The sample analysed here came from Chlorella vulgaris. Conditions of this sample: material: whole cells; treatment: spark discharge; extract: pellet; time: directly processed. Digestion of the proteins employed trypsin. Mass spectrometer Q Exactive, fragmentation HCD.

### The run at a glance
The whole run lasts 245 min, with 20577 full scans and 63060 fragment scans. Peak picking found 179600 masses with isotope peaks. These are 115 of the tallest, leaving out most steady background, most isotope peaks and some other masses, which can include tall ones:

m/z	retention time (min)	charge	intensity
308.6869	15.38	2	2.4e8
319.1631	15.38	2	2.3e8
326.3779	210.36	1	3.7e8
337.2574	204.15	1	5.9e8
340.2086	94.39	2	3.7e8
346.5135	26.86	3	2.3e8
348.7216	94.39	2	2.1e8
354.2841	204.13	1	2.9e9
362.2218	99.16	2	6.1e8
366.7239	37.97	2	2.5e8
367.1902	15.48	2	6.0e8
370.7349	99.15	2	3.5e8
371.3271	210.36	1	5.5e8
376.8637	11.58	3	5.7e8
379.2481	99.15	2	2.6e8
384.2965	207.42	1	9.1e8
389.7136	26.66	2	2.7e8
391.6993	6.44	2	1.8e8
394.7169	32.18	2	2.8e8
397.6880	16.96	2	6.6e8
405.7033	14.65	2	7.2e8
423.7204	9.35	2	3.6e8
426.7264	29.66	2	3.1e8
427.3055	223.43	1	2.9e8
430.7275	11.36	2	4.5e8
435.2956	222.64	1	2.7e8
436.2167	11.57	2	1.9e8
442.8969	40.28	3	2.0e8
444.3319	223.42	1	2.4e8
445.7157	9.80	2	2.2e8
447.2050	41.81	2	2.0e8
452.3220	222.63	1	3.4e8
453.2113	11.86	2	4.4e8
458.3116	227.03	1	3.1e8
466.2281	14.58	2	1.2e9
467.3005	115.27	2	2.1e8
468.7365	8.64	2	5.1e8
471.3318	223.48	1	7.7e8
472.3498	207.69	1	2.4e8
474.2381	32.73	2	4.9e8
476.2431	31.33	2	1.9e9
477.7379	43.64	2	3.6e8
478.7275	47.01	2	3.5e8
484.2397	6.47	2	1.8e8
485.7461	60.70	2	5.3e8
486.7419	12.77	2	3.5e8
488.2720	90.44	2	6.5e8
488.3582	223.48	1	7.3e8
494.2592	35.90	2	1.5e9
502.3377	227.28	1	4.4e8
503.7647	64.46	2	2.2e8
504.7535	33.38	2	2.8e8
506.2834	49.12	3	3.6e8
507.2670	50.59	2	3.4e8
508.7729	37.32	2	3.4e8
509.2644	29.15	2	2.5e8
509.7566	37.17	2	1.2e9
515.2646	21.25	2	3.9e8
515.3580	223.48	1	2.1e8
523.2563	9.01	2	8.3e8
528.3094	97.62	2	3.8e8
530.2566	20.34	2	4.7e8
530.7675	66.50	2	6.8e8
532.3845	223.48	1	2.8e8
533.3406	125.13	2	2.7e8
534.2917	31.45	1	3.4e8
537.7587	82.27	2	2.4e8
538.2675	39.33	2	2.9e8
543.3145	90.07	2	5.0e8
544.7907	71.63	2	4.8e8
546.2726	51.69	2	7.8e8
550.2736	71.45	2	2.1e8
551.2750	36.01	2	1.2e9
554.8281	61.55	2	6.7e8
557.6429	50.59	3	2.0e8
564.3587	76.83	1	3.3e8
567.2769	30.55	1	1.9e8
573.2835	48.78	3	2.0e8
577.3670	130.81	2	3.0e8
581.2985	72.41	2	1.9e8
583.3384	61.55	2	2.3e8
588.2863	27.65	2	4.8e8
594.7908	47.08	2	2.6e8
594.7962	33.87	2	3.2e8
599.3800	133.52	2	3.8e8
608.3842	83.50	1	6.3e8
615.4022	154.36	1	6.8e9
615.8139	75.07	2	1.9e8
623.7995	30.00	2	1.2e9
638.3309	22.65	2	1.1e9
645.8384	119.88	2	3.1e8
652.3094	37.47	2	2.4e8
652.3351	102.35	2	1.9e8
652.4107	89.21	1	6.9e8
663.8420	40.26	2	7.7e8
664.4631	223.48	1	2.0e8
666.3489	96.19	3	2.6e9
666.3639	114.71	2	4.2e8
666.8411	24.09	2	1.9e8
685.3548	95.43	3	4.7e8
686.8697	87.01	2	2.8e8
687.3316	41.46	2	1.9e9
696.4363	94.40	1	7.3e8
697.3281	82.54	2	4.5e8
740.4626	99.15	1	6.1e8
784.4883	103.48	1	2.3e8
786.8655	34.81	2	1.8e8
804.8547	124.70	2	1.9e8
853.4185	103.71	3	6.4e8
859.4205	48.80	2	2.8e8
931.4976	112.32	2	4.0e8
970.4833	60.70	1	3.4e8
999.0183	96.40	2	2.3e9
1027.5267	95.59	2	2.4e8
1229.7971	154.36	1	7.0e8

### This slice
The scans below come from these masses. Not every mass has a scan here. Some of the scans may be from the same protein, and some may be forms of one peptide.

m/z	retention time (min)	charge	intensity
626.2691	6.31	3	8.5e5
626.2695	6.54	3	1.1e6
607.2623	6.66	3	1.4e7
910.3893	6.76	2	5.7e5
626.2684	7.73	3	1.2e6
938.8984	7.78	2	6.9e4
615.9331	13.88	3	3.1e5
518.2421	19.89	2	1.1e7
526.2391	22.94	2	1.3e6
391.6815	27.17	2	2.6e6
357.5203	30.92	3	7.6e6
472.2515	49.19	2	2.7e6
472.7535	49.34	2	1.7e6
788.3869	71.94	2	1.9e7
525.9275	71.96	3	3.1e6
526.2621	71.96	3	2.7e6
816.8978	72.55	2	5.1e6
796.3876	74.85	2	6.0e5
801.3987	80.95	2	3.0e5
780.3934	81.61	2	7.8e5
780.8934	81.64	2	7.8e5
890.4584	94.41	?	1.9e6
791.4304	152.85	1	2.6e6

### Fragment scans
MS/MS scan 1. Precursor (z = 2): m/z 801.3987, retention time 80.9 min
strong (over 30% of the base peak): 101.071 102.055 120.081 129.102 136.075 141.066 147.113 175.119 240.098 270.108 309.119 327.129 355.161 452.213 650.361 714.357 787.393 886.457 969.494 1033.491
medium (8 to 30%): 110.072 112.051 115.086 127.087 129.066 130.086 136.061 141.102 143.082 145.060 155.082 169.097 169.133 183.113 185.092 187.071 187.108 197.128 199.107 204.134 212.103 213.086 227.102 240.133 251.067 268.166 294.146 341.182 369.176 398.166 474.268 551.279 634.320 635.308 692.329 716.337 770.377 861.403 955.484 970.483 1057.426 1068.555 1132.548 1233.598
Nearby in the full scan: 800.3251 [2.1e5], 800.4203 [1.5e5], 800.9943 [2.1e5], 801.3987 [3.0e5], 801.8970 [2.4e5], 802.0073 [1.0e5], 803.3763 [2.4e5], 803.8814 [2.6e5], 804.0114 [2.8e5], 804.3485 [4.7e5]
Interpretation: (+26)-GGEVTVM(ox)VPTDVAER
Match probability: 0.85
Could also be: none of these (0.15)
Source protein: Uncharacterized protein (D9Q98_002023, A0A9D4TW23)
Explained peaks: 102.055 = imm E; 141.066 = b2; 175.119 = y1; 270.108 = b3; 341.182 = a4; 369.176 = b4; 452.213 = b5-H2O; 474.268 = y4; 551.279 = b6-H2O; 716.337 = b7; 770.377 = y7-NH3; 787.393 = y7; 886.457 = y8; 969.494 = y9-CH4SO; 1033.491 = y9; 1132.548 = y10; 1233.598 = y11

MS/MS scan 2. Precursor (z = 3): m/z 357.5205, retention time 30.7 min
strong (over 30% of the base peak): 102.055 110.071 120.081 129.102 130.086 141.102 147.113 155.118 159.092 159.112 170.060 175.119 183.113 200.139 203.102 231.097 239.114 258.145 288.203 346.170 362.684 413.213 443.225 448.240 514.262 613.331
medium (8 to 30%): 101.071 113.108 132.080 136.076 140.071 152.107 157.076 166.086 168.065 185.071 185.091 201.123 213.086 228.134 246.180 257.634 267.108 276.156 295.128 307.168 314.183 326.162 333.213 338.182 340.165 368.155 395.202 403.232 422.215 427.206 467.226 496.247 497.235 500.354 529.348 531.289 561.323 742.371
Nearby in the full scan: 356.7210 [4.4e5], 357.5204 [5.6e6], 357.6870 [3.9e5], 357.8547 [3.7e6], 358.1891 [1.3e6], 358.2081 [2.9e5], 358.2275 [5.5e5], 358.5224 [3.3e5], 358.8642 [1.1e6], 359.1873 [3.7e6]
Interpretation: NLTEVTHEK
Match probability: 0.99
Could also be: -
Source protein: Uncharacterized protein (D9Q98_002023, A0A9D4TW23)
Explained peaks: 102.055 = imm E; 110.071 = imm H; 129.102 = y1-H2O; 130.086 = y1-NH3; 147.113 = y1; 200.139 = a2; 228.134 = b2; 257.634 = y4 2+; 258.145 = y2-H2O; 276.156 = y2; 307.168 = y5 2+; 338.182 = internal VTH; 362.684 = y6-H2O 2+; 368.155 = internal THE; 395.202 = y3-H2O; 413.213 = y3; 422.215 = y7 2+; 467.226 = internal EVTH; 496.247 = y4-H2O; 497.235 = y4-NH3; 514.262 = y4; 613.331 = y5; 742.371 = y6

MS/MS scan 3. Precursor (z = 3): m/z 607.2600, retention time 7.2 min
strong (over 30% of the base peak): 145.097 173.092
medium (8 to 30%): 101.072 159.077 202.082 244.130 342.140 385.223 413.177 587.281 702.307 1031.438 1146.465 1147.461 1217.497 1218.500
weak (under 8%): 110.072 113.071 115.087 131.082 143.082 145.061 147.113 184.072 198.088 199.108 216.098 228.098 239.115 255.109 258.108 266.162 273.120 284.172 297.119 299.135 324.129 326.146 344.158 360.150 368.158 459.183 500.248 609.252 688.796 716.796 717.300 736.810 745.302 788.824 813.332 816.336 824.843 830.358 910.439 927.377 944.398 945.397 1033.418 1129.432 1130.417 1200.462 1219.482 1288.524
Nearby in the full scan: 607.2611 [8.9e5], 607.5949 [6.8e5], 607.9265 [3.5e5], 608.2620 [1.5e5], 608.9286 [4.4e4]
Interpretation: TAASGGSAADSNQDSDTHK
Match probability: 0.99
Could also be: -
Source protein: Uncharacterized protein (D9Q98_002023, A0A9D4TW23)
Explained peaks: 101.072 = imm Q; 110.072 = imm H; 115.087 = internal AA-CO; 131.082 = internal AS-CO; 143.082 = internal AA; 145.061 = internal SG; 145.097 = a2; 147.113 = y1; 159.077 = internal AS; 173.092 = b2; 184.072 = internal SN-H2O; 198.088 = internal ASG-H2O; 202.082 = internal SN; 216.098 = internal ASG; 239.115 = internal TH; 244.130 = b3; 258.108 = internal AAD; 266.162 = y2-H2O; 273.120 = internal ASGG; 284.172 = y2; 385.223 = y3; 500.248 = y4; 587.281 = y5; 609.252 = y11 2+; 702.307 = y6; 716.796 = y14 2+; 717.300 = y14 2+ isotope; 736.810 = y15-NH3 2+; 745.302 = y15 2+; 788.824 = y16 2+; 813.332 = y7-NH3; 830.358 = y7; 927.377 = y8-NH3; 944.398 = y8; 945.397 = y8 isotope; 1031.438 = y9; 1129.432 = y10-NH3; 1146.465 = y10; 1147.461 = y10 isotope; 1200.462 = y11-NH3; 1217.497 = y11; 1218.500 = y11 isotope; 1288.524 = y12

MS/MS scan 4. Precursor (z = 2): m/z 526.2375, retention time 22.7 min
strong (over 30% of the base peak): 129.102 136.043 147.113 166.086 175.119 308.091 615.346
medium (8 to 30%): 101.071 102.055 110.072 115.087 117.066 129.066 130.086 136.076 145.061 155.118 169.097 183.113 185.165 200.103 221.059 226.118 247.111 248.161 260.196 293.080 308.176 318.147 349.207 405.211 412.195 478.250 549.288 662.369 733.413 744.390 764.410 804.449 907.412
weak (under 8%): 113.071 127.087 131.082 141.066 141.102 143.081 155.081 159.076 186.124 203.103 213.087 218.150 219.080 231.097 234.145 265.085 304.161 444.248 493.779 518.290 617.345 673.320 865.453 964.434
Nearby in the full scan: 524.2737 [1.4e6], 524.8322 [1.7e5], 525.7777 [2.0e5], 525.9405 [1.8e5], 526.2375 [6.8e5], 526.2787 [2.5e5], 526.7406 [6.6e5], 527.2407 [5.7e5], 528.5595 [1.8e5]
Interpretation: SGM(diox)EPLTER
Match probability: 0.90
Could also be: -
Source protein: Uncharacterized protein (D9Q98_002023, A0A9D4TW23)
Explained peaks: 102.055 = imm E; 117.066 = a2; 145.061 = b2; 175.119 = y1; 304.161 = y2; 308.091 = b3; 308.176 = y5 2+; 405.211 = y3; 518.290 = y4; 615.346 = y5; 744.390 = y6; 907.412 = y7; 964.434 = y8

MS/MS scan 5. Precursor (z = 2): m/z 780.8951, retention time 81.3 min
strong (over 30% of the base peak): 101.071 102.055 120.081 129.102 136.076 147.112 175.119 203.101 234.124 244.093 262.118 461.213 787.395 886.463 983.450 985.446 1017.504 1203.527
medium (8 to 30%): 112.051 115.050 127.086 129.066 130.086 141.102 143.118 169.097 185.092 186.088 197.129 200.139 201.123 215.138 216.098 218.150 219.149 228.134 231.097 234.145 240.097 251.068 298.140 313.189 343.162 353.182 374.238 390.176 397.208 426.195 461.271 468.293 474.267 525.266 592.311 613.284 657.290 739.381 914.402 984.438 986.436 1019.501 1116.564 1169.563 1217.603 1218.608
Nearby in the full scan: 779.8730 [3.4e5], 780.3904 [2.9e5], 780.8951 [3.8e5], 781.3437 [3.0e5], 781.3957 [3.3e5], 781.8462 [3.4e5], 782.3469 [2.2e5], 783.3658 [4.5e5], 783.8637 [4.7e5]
Interpretation: GGEVTVMVPTDVAER picked at isotope +1
Match probability: 0.99
Could also be: -
Source protein: Uncharacterized protein (D9Q98_002023, A0A9D4TW23)
Explained peaks: 102.055 = imm E; 115.050 = b2; 175.119 = y1; 216.098 = a3; 244.093 = b3; 343.162 = b4; 426.195 = b5-H2O; 474.267 = y4; 525.266 = b6-H2O; 613.284 = internal PTDVAE; 787.395 = y7; 886.463 = y8; 1017.504 = y9; 1116.564 = y10

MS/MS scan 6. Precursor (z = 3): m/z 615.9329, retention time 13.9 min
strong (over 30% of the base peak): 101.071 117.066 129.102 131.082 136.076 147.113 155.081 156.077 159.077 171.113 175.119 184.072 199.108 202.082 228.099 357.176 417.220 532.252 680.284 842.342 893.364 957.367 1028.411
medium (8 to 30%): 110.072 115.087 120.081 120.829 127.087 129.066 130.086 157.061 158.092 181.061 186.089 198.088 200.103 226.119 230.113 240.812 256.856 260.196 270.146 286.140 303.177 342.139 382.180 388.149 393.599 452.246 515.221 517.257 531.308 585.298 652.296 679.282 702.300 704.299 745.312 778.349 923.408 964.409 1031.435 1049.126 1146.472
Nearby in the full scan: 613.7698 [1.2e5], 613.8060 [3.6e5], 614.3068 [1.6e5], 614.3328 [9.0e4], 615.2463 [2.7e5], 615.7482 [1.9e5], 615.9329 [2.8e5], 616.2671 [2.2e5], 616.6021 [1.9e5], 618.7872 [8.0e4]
Interpretation: (+26)-TAASGGSAADSNQDSDTHK
Match probability: 0.40
Could also be: none of these (0.60)
Source protein: Uncharacterized protein (D9Q98_002023, A0A9D4TW23), if the peptide is right
Explained peaks: 101.071 = imm Q; 110.072 = imm H; 129.102 = y1-H2O; 130.086 = y1-NH3; 147.113 = y1; 171.113 = a2; 184.072 = internal SGG-H2O; 199.108 = b2; 202.082 = internal SGG; 230.113 = internal AAS; 270.146 = b3; 357.176 = b4; 388.149 = internal ADSN; 679.282 = y13-H2O 2+; 702.300 = y6; 745.312 = y15 2+; 1031.435 = y9; 1146.472 = y10

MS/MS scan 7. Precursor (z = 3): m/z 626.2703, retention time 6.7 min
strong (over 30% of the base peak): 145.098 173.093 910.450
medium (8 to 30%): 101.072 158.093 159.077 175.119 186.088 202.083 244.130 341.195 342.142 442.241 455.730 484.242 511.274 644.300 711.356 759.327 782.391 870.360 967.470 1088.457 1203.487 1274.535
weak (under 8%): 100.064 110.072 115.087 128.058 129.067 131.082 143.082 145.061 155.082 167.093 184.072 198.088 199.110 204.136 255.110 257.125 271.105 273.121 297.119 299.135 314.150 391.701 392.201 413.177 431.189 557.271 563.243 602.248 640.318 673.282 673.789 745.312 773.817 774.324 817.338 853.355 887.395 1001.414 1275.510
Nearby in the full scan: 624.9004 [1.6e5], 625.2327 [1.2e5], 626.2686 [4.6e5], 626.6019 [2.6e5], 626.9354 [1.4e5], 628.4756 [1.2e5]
Relative to scan 3, the neutral mass is about 57.03 Da heavier. Shared peaks include that scan's b2 and b3. Moved by the same mass: scan 3's y2 to 341.195, y4 to 557.271, y5 to 644.300, y6 to 759.327, y7 to 887.395.
Interpretation: TAASGGSAADSNQDSDTH(cam)K
Match probability: 0.65
Could also be: TAASGGSAADSNQDSDTHK(cam) (0.10); none of these (0.25)
Source protein: Uncharacterized protein (D9Q98_002023, A0A9D4TW23), if the peptide is right
Explained peaks for the leading candidate: 101.072 = imm Q; 110.072 = imm H; 115.087 = internal AA-CO; 131.082 = internal AS-CO; 143.082 = internal AA; 145.061 = internal SG; 145.098 = a2; 155.082 = b2-H2O; 159.077 = internal AS; 173.093 = b2; 184.072 = internal SN-H2O; 202.083 = internal SN; 244.130 = b3; 273.121 = internal ASGG; 341.195 = y2; 442.241 = y3; 557.271 = y4; 602.248 = y10 2+; 644.300 = y5; 673.282 = y12 2+; 673.789 = y12 2+ isotope; 745.312 = y14 2+; 759.327 = y6; 773.817 = y15 2+; 774.324 = y15 2+ isotope; 817.338 = y16 2+; 870.360 = y7-NH3; 887.395 = y7; 1001.414 = y8; 1088.457 = y9; 1203.487 = y10; 1274.535 = y11

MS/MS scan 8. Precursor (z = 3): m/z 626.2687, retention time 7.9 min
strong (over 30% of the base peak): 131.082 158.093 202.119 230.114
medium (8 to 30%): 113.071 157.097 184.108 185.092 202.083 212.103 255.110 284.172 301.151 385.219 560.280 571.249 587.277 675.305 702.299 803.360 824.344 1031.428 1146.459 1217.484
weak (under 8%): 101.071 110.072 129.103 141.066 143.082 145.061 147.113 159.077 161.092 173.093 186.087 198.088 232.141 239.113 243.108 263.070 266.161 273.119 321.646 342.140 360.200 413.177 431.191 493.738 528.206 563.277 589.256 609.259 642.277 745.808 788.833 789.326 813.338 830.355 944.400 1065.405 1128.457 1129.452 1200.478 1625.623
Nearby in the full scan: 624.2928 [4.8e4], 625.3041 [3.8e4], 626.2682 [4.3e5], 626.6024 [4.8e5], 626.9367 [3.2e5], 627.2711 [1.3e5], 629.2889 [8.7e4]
Relative to scan 3, the neutral mass is about 57.03 Da heavier. Recurring here: that scan's y6, y7, y8, y9, y10, y11, y11 2+ and y16 2+. Moved by the same mass: scan 3's b2 to 230.114, b3 to 301.151.
Interpretation: (cam)-TAASGGSAADSNQDSDTHK
Match probability: 0.90
Could also be: -
Source protein: Uncharacterized protein (D9Q98_002023, A0A9D4TW23)
Explained peaks: 101.071 = imm Q; 110.072 = imm H; 129.103 = y1-H2O; 131.082 = a1; 143.082 = internal AA; 145.061 = internal SG; 147.113 = y1; 159.077 = b1; 184.108 = y3-H2O 2+; 202.083 = internal SN; 202.119 = a2; 212.103 = b2-H2O; 230.114 = b2; 239.113 = internal TH; 243.108 = internal NQ; 266.161 = y2-H2O; 273.119 = internal ASGG; 284.172 = y2; 301.151 = b3; 385.219 = y3; 571.249 = b7-H2O; 587.277 = y5; 589.256 = b7; 609.259 = y11 2+; 642.277 = b8-H2O; 702.299 = y6; 788.833 = y16 2+; 813.338 = y7-NH3; 824.344 = y17 2+; 830.355 = y7; 944.400 = y8; 1031.428 = y9; 1128.457 = y10-H2O; 1129.452 = y10-NH3; 1146.459 = y10; 1200.478 = y11-NH3; 1217.484 = y11

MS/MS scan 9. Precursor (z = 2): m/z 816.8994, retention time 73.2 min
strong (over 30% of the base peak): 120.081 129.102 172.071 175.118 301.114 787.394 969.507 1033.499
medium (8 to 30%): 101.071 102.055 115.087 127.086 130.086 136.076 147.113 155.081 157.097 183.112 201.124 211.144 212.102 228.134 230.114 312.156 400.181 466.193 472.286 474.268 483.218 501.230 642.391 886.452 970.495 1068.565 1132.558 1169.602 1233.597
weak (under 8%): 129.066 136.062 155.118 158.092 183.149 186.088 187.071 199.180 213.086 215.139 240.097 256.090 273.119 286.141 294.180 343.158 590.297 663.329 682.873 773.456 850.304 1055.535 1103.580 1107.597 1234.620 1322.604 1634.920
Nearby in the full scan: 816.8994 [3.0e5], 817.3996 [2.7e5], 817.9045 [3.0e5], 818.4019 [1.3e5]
Against scan 1, the neutral mass is about 31.00 Da heavier. Recurring here: that scan's y1, y4, y7, y8, y9, y10 and y11. Shifted by that mass: that scan's b2 to 172.071, b3 to 301.114, b4 to 400.181.
Interpretation: (cam)-GGEVTVM(ox)VPTDVAER
Match probability: 0.75
Could also be: none of these (0.25)
Source protein: Uncharacterized protein (D9Q98_002023, A0A9D4TW23), if the peptide is right
Explained peaks: 102.055 = imm E; 158.092 = y1-NH3; 172.071 = b2; 175.118 = y1; 183.112 = internal VT-H2O; 187.071 = internal GE; 201.124 = internal VT; 273.119 = a3; 286.141 = internal GEV; 301.114 = b3; 400.181 = b4; 474.268 = y4; 483.218 = b5-H2O; 501.230 = b5; 787.394 = y7; 886.452 = y8; 1033.499 = y9; 1068.565 = y10-CH4SO; 1132.558 = y10; 1233.597 = y11

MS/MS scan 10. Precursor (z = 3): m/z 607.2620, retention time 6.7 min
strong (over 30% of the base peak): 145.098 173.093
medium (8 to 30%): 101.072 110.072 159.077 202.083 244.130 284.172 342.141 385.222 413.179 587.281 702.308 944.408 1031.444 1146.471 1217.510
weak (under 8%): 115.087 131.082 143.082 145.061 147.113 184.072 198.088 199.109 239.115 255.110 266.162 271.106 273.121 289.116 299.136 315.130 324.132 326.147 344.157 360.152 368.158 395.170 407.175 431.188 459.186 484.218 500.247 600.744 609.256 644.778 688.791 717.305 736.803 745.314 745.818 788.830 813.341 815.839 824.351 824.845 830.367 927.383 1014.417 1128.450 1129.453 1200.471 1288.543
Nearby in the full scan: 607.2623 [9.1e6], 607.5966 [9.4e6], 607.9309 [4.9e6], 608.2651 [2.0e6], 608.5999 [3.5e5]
Same precursor as scan 3. The peaks in common include scan 3's y8, y9, y10, y11, y11 2+, y12, y15 2+ and y16 2+.
Interpretation: TAASGGSAADSNQDSDTHK
Match probability: 0.99
Could also be: -
Source protein: Uncharacterized protein (D9Q98_002023, A0A9D4TW23)
Explained peaks: 101.072 = imm Q; 110.072 = imm H; 115.087 = internal AA-CO; 131.082 = internal AS-CO; 143.082 = internal AA; 145.061 = internal SG; 145.098 = a2; 147.113 = y1; 159.077 = internal AS; 173.093 = b2; 184.072 = internal SN-H2O; 202.083 = internal SN; 239.115 = internal TH; 244.130 = b3; 266.162 = y2-H2O; 273.121 = internal ASGG; 284.172 = y2; 289.116 = internal SGGS; 385.222 = y3; 407.175 = y7-NH3 2+; 500.247 = y4; 587.281 = y5; 600.744 = y11-NH3 2+; 609.256 = y11 2+; 644.778 = y12 2+; 702.308 = y6; 736.803 = y15-NH3 2+; 745.314 = y15 2+; 745.818 = y15 2+ isotope; 788.830 = y16 2+; 813.341 = y7-NH3; 815.839 = y17-NH3 2+; 824.351 = y17 2+; 824.845 = y17 2+ isotope; 830.367 = y7; 927.383 = y8-NH3; 944.408 = y8; 1014.417 = y9-NH3; 1031.444 = y9; 1128.450 = y10-H2O; 1129.453 = y10-NH3; 1146.471 = y10; 1200.471 = y11-NH3; 1217.510 = y11; 1288.543 = y12

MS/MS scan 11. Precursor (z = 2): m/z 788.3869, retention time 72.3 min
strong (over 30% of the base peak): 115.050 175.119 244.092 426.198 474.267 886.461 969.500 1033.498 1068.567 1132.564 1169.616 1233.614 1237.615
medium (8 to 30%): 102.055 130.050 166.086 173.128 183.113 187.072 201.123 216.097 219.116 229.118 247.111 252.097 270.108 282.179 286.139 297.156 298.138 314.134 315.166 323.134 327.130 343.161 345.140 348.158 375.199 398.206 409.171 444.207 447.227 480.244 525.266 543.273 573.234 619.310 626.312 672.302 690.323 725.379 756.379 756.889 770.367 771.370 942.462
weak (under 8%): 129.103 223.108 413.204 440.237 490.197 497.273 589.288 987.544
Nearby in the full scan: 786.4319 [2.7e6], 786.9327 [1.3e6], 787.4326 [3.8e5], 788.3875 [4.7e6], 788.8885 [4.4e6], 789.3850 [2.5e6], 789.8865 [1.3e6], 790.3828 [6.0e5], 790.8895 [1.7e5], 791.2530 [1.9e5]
Against scan 1, the neutral mass is about 26.02 Da lighter. Recurring here: that scan's y1, y4, y8, y9, y10 and y11. Shifted by that mass: that scan's b3 to 244.092, b4 to 343.161.
Interpretation: GGEVTVM(ox)VPTDVAER
Match probability: 0.99
Could also be: -
Source protein: Uncharacterized protein (D9Q98_002023, A0A9D4TW23)
Explained peaks: 102.055 = imm E; 115.050 = b2; 173.128 = internal VT-CO; 175.119 = y1; 183.113 = internal VT-H2O; 187.072 = internal GE; 201.123 = internal VT; 216.097 = a3; 219.116 = internal VM(ox)-CO; 229.118 = internal EV; 244.092 = b3; 247.111 = internal VM(ox); 286.139 = internal GEV; 314.134 = internal PTD; 315.166 = a4; 343.161 = b4; 348.158 = internal TVM(ox); 375.199 = y3; 413.204 = internal VPTD; 426.198 = b5-H2O; 444.207 = b5; 447.227 = internal VTVM(ox); 474.267 = y4; 525.266 = b6-H2O; 543.273 = b6; 589.288 = y5; 626.312 = b7-CH4SO; 672.302 = b7-H2O; 725.379 = b8-CH4SO; 770.367 = y7-NH3; 771.370 = b8-H2O; 886.461 = y8; 969.500 = y9-CH4SO; 1033.498 = y9; 1068.567 = y10-CH4SO; 1132.564 = y10; 1169.616 = y11-CH4SO; 1233.614 = y11

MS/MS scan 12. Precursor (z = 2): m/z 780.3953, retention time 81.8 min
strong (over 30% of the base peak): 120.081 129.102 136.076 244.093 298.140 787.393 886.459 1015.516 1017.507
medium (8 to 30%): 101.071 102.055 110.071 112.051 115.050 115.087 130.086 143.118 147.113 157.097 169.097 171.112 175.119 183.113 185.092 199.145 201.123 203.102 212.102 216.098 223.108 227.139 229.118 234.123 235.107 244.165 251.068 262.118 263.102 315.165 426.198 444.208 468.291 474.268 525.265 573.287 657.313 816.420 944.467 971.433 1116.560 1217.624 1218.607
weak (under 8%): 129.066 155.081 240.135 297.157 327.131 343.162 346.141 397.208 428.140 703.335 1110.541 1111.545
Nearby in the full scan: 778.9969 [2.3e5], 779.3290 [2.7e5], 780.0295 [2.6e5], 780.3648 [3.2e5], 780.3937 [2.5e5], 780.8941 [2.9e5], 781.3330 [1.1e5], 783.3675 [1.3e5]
Compared with scan 11, the neutral mass is about 15.98 Da lighter. The peaks in common include scan 11's b2, b3, b4, b5, y1, y4 and y8. Moved by the same mass: that scan's y9 to 1017.507, y10 to 1116.560, y11 to 1217.624.
Interpretation: GGEVTVMVPTDVAER
Match probability: 0.90
Could also be: -
Source protein: Uncharacterized protein (D9Q98_002023, A0A9D4TW23)
Explained peaks: 102.055 = imm E; 115.050 = b2; 175.119 = y1; 216.098 = a3; 244.093 = b3; 315.165 = a4; 343.162 = b4; 426.198 = b5-H2O; 444.208 = b5; 474.268 = y4; 525.265 = b6-H2O; 787.393 = y7; 886.459 = y8; 1017.507 = y9; 1116.560 = y10; 1217.624 = y11

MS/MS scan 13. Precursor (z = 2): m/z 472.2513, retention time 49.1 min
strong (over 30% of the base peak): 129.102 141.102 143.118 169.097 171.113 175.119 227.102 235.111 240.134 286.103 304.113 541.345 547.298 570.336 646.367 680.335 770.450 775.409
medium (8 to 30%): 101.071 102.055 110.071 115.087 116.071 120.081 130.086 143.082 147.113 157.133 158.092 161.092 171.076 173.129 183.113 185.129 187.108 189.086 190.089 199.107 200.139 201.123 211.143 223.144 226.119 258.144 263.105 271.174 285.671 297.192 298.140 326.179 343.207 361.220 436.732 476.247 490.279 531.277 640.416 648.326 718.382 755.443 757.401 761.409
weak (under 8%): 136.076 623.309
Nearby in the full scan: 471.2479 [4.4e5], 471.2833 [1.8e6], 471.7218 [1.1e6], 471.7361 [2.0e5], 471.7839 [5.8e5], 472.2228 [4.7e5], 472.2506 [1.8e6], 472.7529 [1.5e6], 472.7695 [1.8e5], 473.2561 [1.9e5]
Interpretation: APEVGFPAR
Match probability: 0.99
Could also be: -
Source protein: a variant or close relative of Uncharacterized protein (D9Q98_002023, A0A9D4TW23)
Explained peaks: 102.055 = imm E; 120.081 = imm F; 141.102 = a2; 158.092 = y1-NH3; 169.097 = b2; 175.119 = y1; 298.140 = b3; 326.179 = y3-NH3; 343.207 = y3; 436.732 = y8 2+; 490.279 = y4; 547.298 = y5; 646.367 = y6; 680.335 = b7-H2O; 757.401 = y7-H2O; 775.409 = y7
Probable co-eluting peptide: STDVPIVGR/2 at m/z 472.26, with 189.086 = b2; 304.113 = b3; 541.345 = y5; 640.416 = y6; 755.443 = y7

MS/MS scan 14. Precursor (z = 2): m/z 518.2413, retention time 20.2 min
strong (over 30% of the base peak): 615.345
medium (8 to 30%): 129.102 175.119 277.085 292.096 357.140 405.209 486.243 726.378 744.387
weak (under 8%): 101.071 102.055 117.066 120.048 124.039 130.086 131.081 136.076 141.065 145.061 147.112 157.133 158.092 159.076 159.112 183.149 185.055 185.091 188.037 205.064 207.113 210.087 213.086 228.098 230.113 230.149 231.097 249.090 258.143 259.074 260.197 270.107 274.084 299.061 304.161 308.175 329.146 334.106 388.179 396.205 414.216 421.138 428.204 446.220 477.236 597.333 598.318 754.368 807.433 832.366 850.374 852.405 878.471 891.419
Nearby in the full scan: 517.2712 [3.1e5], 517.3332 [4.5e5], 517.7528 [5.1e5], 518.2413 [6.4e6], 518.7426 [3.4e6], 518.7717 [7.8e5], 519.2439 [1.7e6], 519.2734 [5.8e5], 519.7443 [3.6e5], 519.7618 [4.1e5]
Against scan 4, this peptide measures about 15.99 Da lighter. Recurring here: scan 4's b2, y1, y2, y3, y5, y5 2+ and y6. Moved by the same mass: that scan's b3 to 292.096, y7 to 891.419.
Interpretation: SGM(ox)EPLTER
Match probability: 0.99
Could also be: -
Source protein: Uncharacterized protein (D9Q98_002023, A0A9D4TW23)
Explained peaks: 102.055 = imm E; 117.066 = a2; 145.061 = b2; 158.092 = y1-NH3; 175.119 = y1; 205.064 = internal GM(ox); 213.086 = internal TE-H2O; 228.098 = b3-CH4SO; 231.097 = internal TE; 249.090 = internal M(ox)E-CO; 259.074 = internal M(ox)E-H2O; 274.084 = b3-H2O; 277.085 = internal M(ox)E; 292.096 = b3; 304.161 = y2; 308.175 = y5 2+; 334.106 = internal GM(ox)E; 357.140 = b4-CH4SO; 388.179 = y3-NH3; 405.209 = y3; 421.138 = b4; 486.243 = parent-CH4SO 2+; 597.333 = y5-H2O; 598.318 = y5-NH3; 615.345 = y5; 726.378 = y6-H2O; 744.387 = y6; 891.419 = y7

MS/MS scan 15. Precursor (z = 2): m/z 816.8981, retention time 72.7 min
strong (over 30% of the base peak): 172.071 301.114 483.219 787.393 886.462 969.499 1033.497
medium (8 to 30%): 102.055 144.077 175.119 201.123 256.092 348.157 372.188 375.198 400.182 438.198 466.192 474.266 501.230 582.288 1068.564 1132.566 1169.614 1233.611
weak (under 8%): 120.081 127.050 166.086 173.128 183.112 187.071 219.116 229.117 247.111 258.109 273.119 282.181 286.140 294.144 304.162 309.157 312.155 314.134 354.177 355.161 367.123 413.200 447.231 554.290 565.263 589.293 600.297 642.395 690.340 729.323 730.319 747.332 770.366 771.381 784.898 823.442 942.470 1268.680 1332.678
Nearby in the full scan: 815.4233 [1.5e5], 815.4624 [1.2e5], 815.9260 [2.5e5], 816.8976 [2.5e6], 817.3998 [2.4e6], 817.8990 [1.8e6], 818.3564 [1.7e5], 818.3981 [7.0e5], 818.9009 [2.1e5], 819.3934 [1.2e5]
Relative to scan 11, the neutral mass is about 57.02 Da heavier. Shared peaks include scan 11's y1, y3, y4, y5, y8, y9, y10 and y11. Moved by the same mass: that scan's b2 to 172.071, b3 to 301.114, b4 to 400.182, b5 to 501.230, b6 to 600.297.
Interpretation: (cam)-GGEVTVM(ox)VPTDVAER
Match probability: 0.75
Could also be: none of these (0.25)
Source protein: Uncharacterized protein (D9Q98_002023, A0A9D4TW23), if the peptide is right
Explained peaks: 102.055 = imm E; 144.077 = a2; 172.071 = b2; 173.128 = internal VT-CO; 175.119 = y1; 183.112 = internal VT-H2O; 187.071 = internal GE; 201.123 = internal VT; 219.116 = internal VM(ox)-CO; 229.117 = internal EV; 247.111 = internal VM(ox); 273.119 = a3; 286.140 = internal GEV; 301.114 = b3; 304.162 = y2; 314.134 = internal PTD; 348.157 = internal TVM(ox); 372.188 = a4; 375.198 = y3; 400.182 = b4; 413.200 = internal VPTD; 474.266 = y4; 483.219 = b5-H2O; 501.230 = b5; 582.288 = b6-H2O; 589.293 = y5; 600.297 = b6; 690.340 = y6; 729.323 = b7-H2O; 747.332 = b7; 770.366 = y7-NH3; 784.898 = parent-CH4SO 2+; 787.393 = y7; 886.462 = y8; 969.499 = y9-CH4SO; 1033.497 = y9; 1068.564 = y10-CH4SO; 1132.566 = y10; 1169.614 = y11-CH4SO; 1233.611 = y11; 1268.680 = y12-CH4SO; 1332.678 = y12

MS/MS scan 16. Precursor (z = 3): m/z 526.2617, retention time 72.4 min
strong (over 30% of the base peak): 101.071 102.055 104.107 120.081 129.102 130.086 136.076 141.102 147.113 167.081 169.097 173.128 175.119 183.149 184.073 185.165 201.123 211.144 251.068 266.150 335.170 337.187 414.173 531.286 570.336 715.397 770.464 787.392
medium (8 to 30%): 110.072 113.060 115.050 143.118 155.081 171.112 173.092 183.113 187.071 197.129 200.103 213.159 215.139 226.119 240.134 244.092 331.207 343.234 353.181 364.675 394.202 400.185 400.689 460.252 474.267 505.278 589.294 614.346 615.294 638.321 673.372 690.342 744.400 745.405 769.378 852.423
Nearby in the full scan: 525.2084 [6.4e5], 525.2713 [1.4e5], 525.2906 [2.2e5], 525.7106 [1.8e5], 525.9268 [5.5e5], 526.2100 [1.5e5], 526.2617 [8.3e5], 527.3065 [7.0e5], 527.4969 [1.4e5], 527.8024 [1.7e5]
Interpretation: GGEVTVM(ox)VPTDVAER picked at isotope +1
Match probability: 0.90
Could also be: -
Source protein: Uncharacterized protein (D9Q98_002023, A0A9D4TW23)
Explained peaks: 102.055 = imm E; 115.050 = b2; 175.119 = y1; 244.092 = b3; 394.202 = y7 2+; 474.267 = y4; 589.294 = y5; 690.342 = y6; 769.378 = y7-H2O; 787.392 = y7

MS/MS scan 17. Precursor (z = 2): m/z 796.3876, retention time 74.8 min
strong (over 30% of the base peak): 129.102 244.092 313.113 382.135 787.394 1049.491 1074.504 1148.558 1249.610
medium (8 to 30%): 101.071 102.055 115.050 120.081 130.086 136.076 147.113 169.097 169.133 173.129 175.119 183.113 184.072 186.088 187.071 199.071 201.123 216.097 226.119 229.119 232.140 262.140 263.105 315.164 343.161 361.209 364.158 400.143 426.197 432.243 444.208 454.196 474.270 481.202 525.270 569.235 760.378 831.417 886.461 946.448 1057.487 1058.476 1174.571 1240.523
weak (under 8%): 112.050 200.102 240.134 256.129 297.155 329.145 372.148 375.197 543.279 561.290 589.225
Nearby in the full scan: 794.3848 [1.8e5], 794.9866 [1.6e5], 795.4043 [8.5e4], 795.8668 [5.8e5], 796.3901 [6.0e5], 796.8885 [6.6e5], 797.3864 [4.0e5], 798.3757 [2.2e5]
Against scan 12, this peptide measures about 31.98 Da heavier. Recurring here: scan 12's b2, b3, b4, b5, y1, y4, y7 and y8. Shifted by that mass: that scan's y9 to 1049.491, y10 to 1148.558, y11 to 1249.610.
Interpretation: GGEVTVM(diox)VPTDVAER
Match probability: 0.90
Could also be: -
Source protein: Uncharacterized protein (D9Q98_002023, A0A9D4TW23)
Explained peaks: 102.055 = imm E; 115.050 = b2; 175.119 = y1; 216.097 = a3; 244.092 = b3; 315.164 = a4; 343.161 = b4; 375.197 = y3; 426.197 = b5-H2O; 444.208 = b5; 474.270 = y4; 525.270 = b6-H2O; 543.279 = b6; 787.394 = y7; 886.461 = y8; 1049.491 = y9; 1148.558 = y10; 1249.610 = y11

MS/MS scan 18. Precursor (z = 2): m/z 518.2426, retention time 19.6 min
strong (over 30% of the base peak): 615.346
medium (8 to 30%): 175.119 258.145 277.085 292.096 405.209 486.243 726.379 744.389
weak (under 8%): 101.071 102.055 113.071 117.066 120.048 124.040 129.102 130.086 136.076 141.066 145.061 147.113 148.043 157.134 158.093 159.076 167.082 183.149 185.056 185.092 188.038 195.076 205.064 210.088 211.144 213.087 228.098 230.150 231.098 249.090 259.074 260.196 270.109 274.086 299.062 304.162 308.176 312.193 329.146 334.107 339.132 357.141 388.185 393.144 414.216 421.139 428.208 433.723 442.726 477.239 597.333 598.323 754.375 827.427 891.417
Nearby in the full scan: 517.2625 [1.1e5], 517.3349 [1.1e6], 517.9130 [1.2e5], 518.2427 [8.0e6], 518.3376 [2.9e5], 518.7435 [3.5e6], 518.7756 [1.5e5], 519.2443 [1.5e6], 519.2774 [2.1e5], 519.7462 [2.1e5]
Same precursor as scan 14. The peaks in common include that scan's b4, y1, y2, y3, y5, y5 2+, y6 and y7.
Interpretation: SGM(ox)EPLTER
Match probability: 0.99
Could also be: -
Source protein: Uncharacterized protein (D9Q98_002023, A0A9D4TW23)
Explained peaks: 102.055 = imm E; 117.066 = a2; 145.061 = b2; 158.093 = y1-NH3; 175.119 = y1; 183.149 = internal PL-CO; 205.064 = internal GM(ox); 211.144 = internal PL; 213.087 = internal TE-H2O; 228.098 = b3-CH4SO; 231.098 = internal TE; 249.090 = internal M(ox)E-CO; 259.074 = internal M(ox)E-H2O; 274.086 = b3-H2O; 277.085 = internal M(ox)E; 292.096 = b3; 304.162 = y2; 308.176 = y5 2+; 312.193 = internal PLT; 334.107 = internal GM(ox)E; 357.141 = b4-CH4SO; 388.185 = y3-NH3; 393.144 = a4; 405.209 = y3; 421.139 = b4; 486.243 = parent-CH4SO 2+; 597.333 = y5-H2O; 598.323 = y5-NH3; 615.346 = y5; 726.379 = y6-H2O; 744.389 = y6; 827.427 = y7-CH4SO; 891.417 = y7

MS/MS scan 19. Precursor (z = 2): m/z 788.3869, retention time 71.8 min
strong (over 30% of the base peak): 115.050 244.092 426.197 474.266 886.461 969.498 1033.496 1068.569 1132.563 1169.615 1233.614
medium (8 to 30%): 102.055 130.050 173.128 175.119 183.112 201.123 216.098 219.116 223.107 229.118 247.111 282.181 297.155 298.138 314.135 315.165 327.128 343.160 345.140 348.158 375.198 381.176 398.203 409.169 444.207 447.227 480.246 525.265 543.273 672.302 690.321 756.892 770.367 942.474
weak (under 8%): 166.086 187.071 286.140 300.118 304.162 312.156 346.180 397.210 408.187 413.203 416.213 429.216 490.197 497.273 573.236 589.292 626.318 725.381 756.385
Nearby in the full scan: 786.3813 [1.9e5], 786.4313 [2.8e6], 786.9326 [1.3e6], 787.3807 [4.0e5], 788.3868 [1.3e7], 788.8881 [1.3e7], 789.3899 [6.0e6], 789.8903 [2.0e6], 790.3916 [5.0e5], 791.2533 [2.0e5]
Same precursor as scan 11. Shared peaks include scan 11's y1, y3, y4, y5, y8, y9, y10 and y11.
Interpretation: GGEVTVM(ox)VPTDVAER
Match probability: 0.99
Could also be: -
Source protein: Uncharacterized protein (D9Q98_002023, A0A9D4TW23)
Explained peaks: 102.055 = imm E; 115.050 = b2; 173.128 = internal VT-CO; 175.119 = y1; 183.112 = internal VT-H2O; 187.071 = internal GE; 201.123 = internal VT; 216.098 = a3; 219.116 = internal VM(ox)-CO; 229.118 = internal EV; 244.092 = b3; 247.111 = internal VM(ox); 286.140 = internal GEV; 304.162 = y2; 314.135 = internal PTD; 315.165 = a4; 343.160 = b4; 346.180 = internal VM(ox)V; 348.158 = internal TVM(ox); 375.198 = y3; 413.203 = internal VPTD; 416.213 = a5; 426.197 = b5-H2O; 444.207 = b5; 447.227 = internal VTVM(ox); 474.266 = y4; 525.265 = b6-H2O; 543.273 = b6; 589.292 = y5; 672.302 = b7-H2O; 725.381 = b8-CH4SO; 756.385 = parent-CH4SO 2+; 756.892 = parent-CH4SO 2+ isotope; 770.367 = y7-NH3; 886.461 = y8; 969.498 = y9-CH4SO; 1033.496 = y9; 1068.569 = y10-CH4SO; 1132.563 = y10; 1169.615 = y11-CH4SO; 1233.614 = y11

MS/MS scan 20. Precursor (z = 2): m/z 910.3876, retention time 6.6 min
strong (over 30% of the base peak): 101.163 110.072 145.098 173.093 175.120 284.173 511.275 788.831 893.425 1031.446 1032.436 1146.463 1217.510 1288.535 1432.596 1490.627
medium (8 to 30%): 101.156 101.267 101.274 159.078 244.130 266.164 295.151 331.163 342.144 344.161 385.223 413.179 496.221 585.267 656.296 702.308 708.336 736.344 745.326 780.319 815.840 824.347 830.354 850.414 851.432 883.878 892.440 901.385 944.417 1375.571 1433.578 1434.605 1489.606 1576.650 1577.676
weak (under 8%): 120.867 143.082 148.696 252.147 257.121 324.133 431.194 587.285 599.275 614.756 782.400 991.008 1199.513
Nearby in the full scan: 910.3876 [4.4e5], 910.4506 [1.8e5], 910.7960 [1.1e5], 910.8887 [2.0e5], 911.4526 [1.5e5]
The same neutral mass as scan 3, in a different charge state. The peaks in common include that scan's y6, y7, y8, y9, y10, y11, y12 and y16 2+.
Interpretation: TAASGGSAADSNQDSDTHK
Match probability: 0.99
Could also be: -
Source protein: Uncharacterized protein (D9Q98_002023, A0A9D4TW23)
Explained peaks: 110.072 = imm H; 143.082 = internal AA; 145.098 = a2; 159.078 = internal AS; 173.093 = b2; 244.130 = b3; 266.164 = y2-H2O; 284.173 = y2; 331.163 = b4; 385.223 = y3; 585.267 = b8-H2O; 587.285 = y5; 656.296 = b9-H2O; 702.308 = y6; 780.319 = y16-NH3 2+; 788.831 = y16 2+; 815.840 = y17-NH3 2+; 824.347 = y17 2+; 830.354 = y7; 901.385 = parent-H2O 2+; 944.417 = y8; 1031.446 = y9; 1146.463 = y10; 1199.513 = y11-H2O; 1217.510 = y11; 1288.535 = y12; 1375.571 = y13; 1432.596 = y14; 1489.606 = y15; 1576.650 = y16

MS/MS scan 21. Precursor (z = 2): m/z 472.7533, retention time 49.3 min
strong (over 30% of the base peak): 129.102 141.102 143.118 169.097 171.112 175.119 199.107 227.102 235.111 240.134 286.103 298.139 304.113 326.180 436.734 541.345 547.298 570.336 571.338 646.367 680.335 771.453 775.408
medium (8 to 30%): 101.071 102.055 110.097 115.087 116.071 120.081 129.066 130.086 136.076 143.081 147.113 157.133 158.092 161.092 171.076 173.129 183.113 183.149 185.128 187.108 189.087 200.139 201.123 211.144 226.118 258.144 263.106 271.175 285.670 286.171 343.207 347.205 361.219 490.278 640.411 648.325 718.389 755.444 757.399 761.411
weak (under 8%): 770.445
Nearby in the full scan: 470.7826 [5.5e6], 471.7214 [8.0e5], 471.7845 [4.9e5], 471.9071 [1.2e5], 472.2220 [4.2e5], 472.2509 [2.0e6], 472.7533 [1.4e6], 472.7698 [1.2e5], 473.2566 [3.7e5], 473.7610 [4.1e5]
Interpretation: APEVGFPAR picked at isotope +1
Match probability: 0.99
Could also be: -
Source protein: a variant or close relative of Uncharacterized protein (D9Q98_002023, A0A9D4TW23)
Explained peaks: 102.055 = imm E; 120.081 = imm F; 141.102 = a2; 158.092 = y1-NH3; 169.097 = b2; 175.119 = y1; 298.139 = b3; 326.180 = y3-NH3; 343.207 = y3; 436.734 = y8 2+; 490.278 = y4; 547.298 = y5; 646.367 = y6; 680.335 = b7-H2O; 757.399 = y7-H2O; 775.408 = y7

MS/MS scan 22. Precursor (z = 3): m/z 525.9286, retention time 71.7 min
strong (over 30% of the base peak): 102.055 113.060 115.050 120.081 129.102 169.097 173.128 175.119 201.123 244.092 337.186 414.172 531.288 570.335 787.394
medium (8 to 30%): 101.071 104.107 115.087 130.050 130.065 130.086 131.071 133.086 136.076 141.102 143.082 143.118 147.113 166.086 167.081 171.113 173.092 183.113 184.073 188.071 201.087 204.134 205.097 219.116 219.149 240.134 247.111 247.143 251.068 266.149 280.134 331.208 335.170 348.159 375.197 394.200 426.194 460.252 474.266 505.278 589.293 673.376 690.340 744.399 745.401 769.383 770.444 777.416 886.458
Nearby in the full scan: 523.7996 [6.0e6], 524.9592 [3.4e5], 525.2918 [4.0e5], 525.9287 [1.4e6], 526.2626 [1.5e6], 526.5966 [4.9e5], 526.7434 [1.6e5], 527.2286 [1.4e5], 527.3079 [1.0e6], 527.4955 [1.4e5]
Same neutral mass as scan 11, at another charge. Shared peaks include scan 11's b2, b3, y1, y3, y4, y5 and y8.
Interpretation: GGEVTVM(ox)VPTDVAER
Match probability: 0.99
Could also be: -
Source protein: Uncharacterized protein (D9Q98_002023, A0A9D4TW23)
Explained peaks: 102.055 = imm E; 115.050 = b2; 175.119 = y1; 244.092 = b3; 348.159 = internal TVM(ox); 375.197 = y3; 394.200 = y7 2+; 426.194 = b5-H2O; 474.266 = y4; 589.293 = y5; 690.340 = y6; 769.383 = y7-H2O; 787.394 = y7; 886.458 = y8

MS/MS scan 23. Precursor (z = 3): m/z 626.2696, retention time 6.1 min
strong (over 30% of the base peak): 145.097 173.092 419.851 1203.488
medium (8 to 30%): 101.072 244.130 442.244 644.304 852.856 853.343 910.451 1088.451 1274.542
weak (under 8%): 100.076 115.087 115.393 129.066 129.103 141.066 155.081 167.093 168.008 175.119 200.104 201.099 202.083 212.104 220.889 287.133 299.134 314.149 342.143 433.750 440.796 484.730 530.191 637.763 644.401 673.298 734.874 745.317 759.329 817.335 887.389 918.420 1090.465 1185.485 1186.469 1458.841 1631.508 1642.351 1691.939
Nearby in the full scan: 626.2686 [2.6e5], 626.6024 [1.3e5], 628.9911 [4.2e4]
Against scan 10, this peptide measures about 57.02 Da heavier. The peaks in common include scan 10's b2 and b3. Moved by the same mass: scan 10's y3 to 442.244, y5 to 644.304, y6 to 759.329, y7 to 887.389, y9 to 1088.451.
Interpretation: TAASGGSAADSNQDSDTH(cam)K
Match probability: 0.70
Could also be: none of these (0.30)
Source protein: Uncharacterized protein (D9Q98_002023, A0A9D4TW23), if the peptide is right
Explained peaks: 101.072 = imm Q; 129.103 = y1-H2O; 145.097 = a2; 155.081 = b2-H2O; 173.092 = b2; 202.083 = internal SN; 244.130 = b3; 442.244 = y3; 637.763 = y11 2+; 644.304 = y5; 745.317 = y14 2+; 759.329 = y6; 817.335 = y16 2+; 852.856 = y17 2+; 887.389 = y7; 1088.451 = y9; 1185.485 = y10-H2O; 1186.469 = y10-NH3; 1203.488 = y10; 1274.542 = y11

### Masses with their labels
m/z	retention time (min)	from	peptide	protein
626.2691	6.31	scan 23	TAASGGSAADSNQDSDTH(cam)K (uncertain)	Uncharacterized protein (A0A9D4TW23), if the peptide is right
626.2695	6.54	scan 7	TAASGGSAADSNQDSDTH(cam)K (uncertain)	Uncharacterized protein (A0A9D4TW23), if the peptide is right
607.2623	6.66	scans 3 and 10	TAASGGSAADSNQDSDTHK	Uncharacterized protein (A0A9D4TW23)
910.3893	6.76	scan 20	TAASGGSAADSNQDSDTHK	Uncharacterized protein (A0A9D4TW23)
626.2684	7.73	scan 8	(cam)-TAASGGSAADSNQDSDTHK	Uncharacterized protein (A0A9D4TW23)
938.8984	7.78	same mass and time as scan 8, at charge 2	(cam)-TAASGGSAADSNQDSDTHK	Uncharacterized protein (A0A9D4TW23)
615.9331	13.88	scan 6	(+26)-TAASGGSAADSNQDSDTHK (only a guess)	Uncharacterized protein (A0A9D4TW23), if the peptide is right
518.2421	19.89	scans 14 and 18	SGM(ox)EPLTER	Uncharacterized protein (A0A9D4TW23)
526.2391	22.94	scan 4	SGM(diox)EPLTER	Uncharacterized protein (A0A9D4TW23)
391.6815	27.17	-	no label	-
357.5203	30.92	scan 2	NLTEVTHEK	Uncharacterized protein (A0A9D4TW23)
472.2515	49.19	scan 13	APEVGFPAR	a variant or close relative of Uncharacterized protein (A0A9D4TW23)
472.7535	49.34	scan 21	APEVGFPAR picked at isotope +1	a variant or close relative of Uncharacterized protein (A0A9D4TW23)
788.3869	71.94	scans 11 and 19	GGEVTVM(ox)VPTDVAER	Uncharacterized protein (A0A9D4TW23)
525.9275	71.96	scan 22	GGEVTVM(ox)VPTDVAER	Uncharacterized protein (A0A9D4TW23)
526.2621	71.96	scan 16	GGEVTVM(ox)VPTDVAER picked at isotope +1	Uncharacterized protein (A0A9D4TW23)
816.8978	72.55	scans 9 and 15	(cam)-GGEVTVM(ox)VPTDVAER (uncertain)	Uncharacterized protein (A0A9D4TW23), if the peptide is right
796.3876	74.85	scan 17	GGEVTVM(diox)VPTDVAER	Uncharacterized protein (A0A9D4TW23)
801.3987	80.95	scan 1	(+26)-GGEVTVM(ox)VPTDVAER	Uncharacterized protein (A0A9D4TW23)
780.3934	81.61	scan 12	GGEVTVMVPTDVAER	Uncharacterized protein (A0A9D4TW23)
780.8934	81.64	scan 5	GGEVTVMVPTDVAER picked at isotope +1	Uncharacterized protein (A0A9D4TW23)
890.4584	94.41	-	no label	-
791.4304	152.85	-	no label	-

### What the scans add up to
- Scans 1, 2, 3, 4, 5, 8, 10, 11, 12, 13, 14, 16, 17, 18, 19, 20, 21 and 22: 5 peptides of Uncharacterized protein (D9Q98_002023, A0A9D4TW23) or of its close relatives. Scans 6, 7, 9, 15 and 23 may belong here too.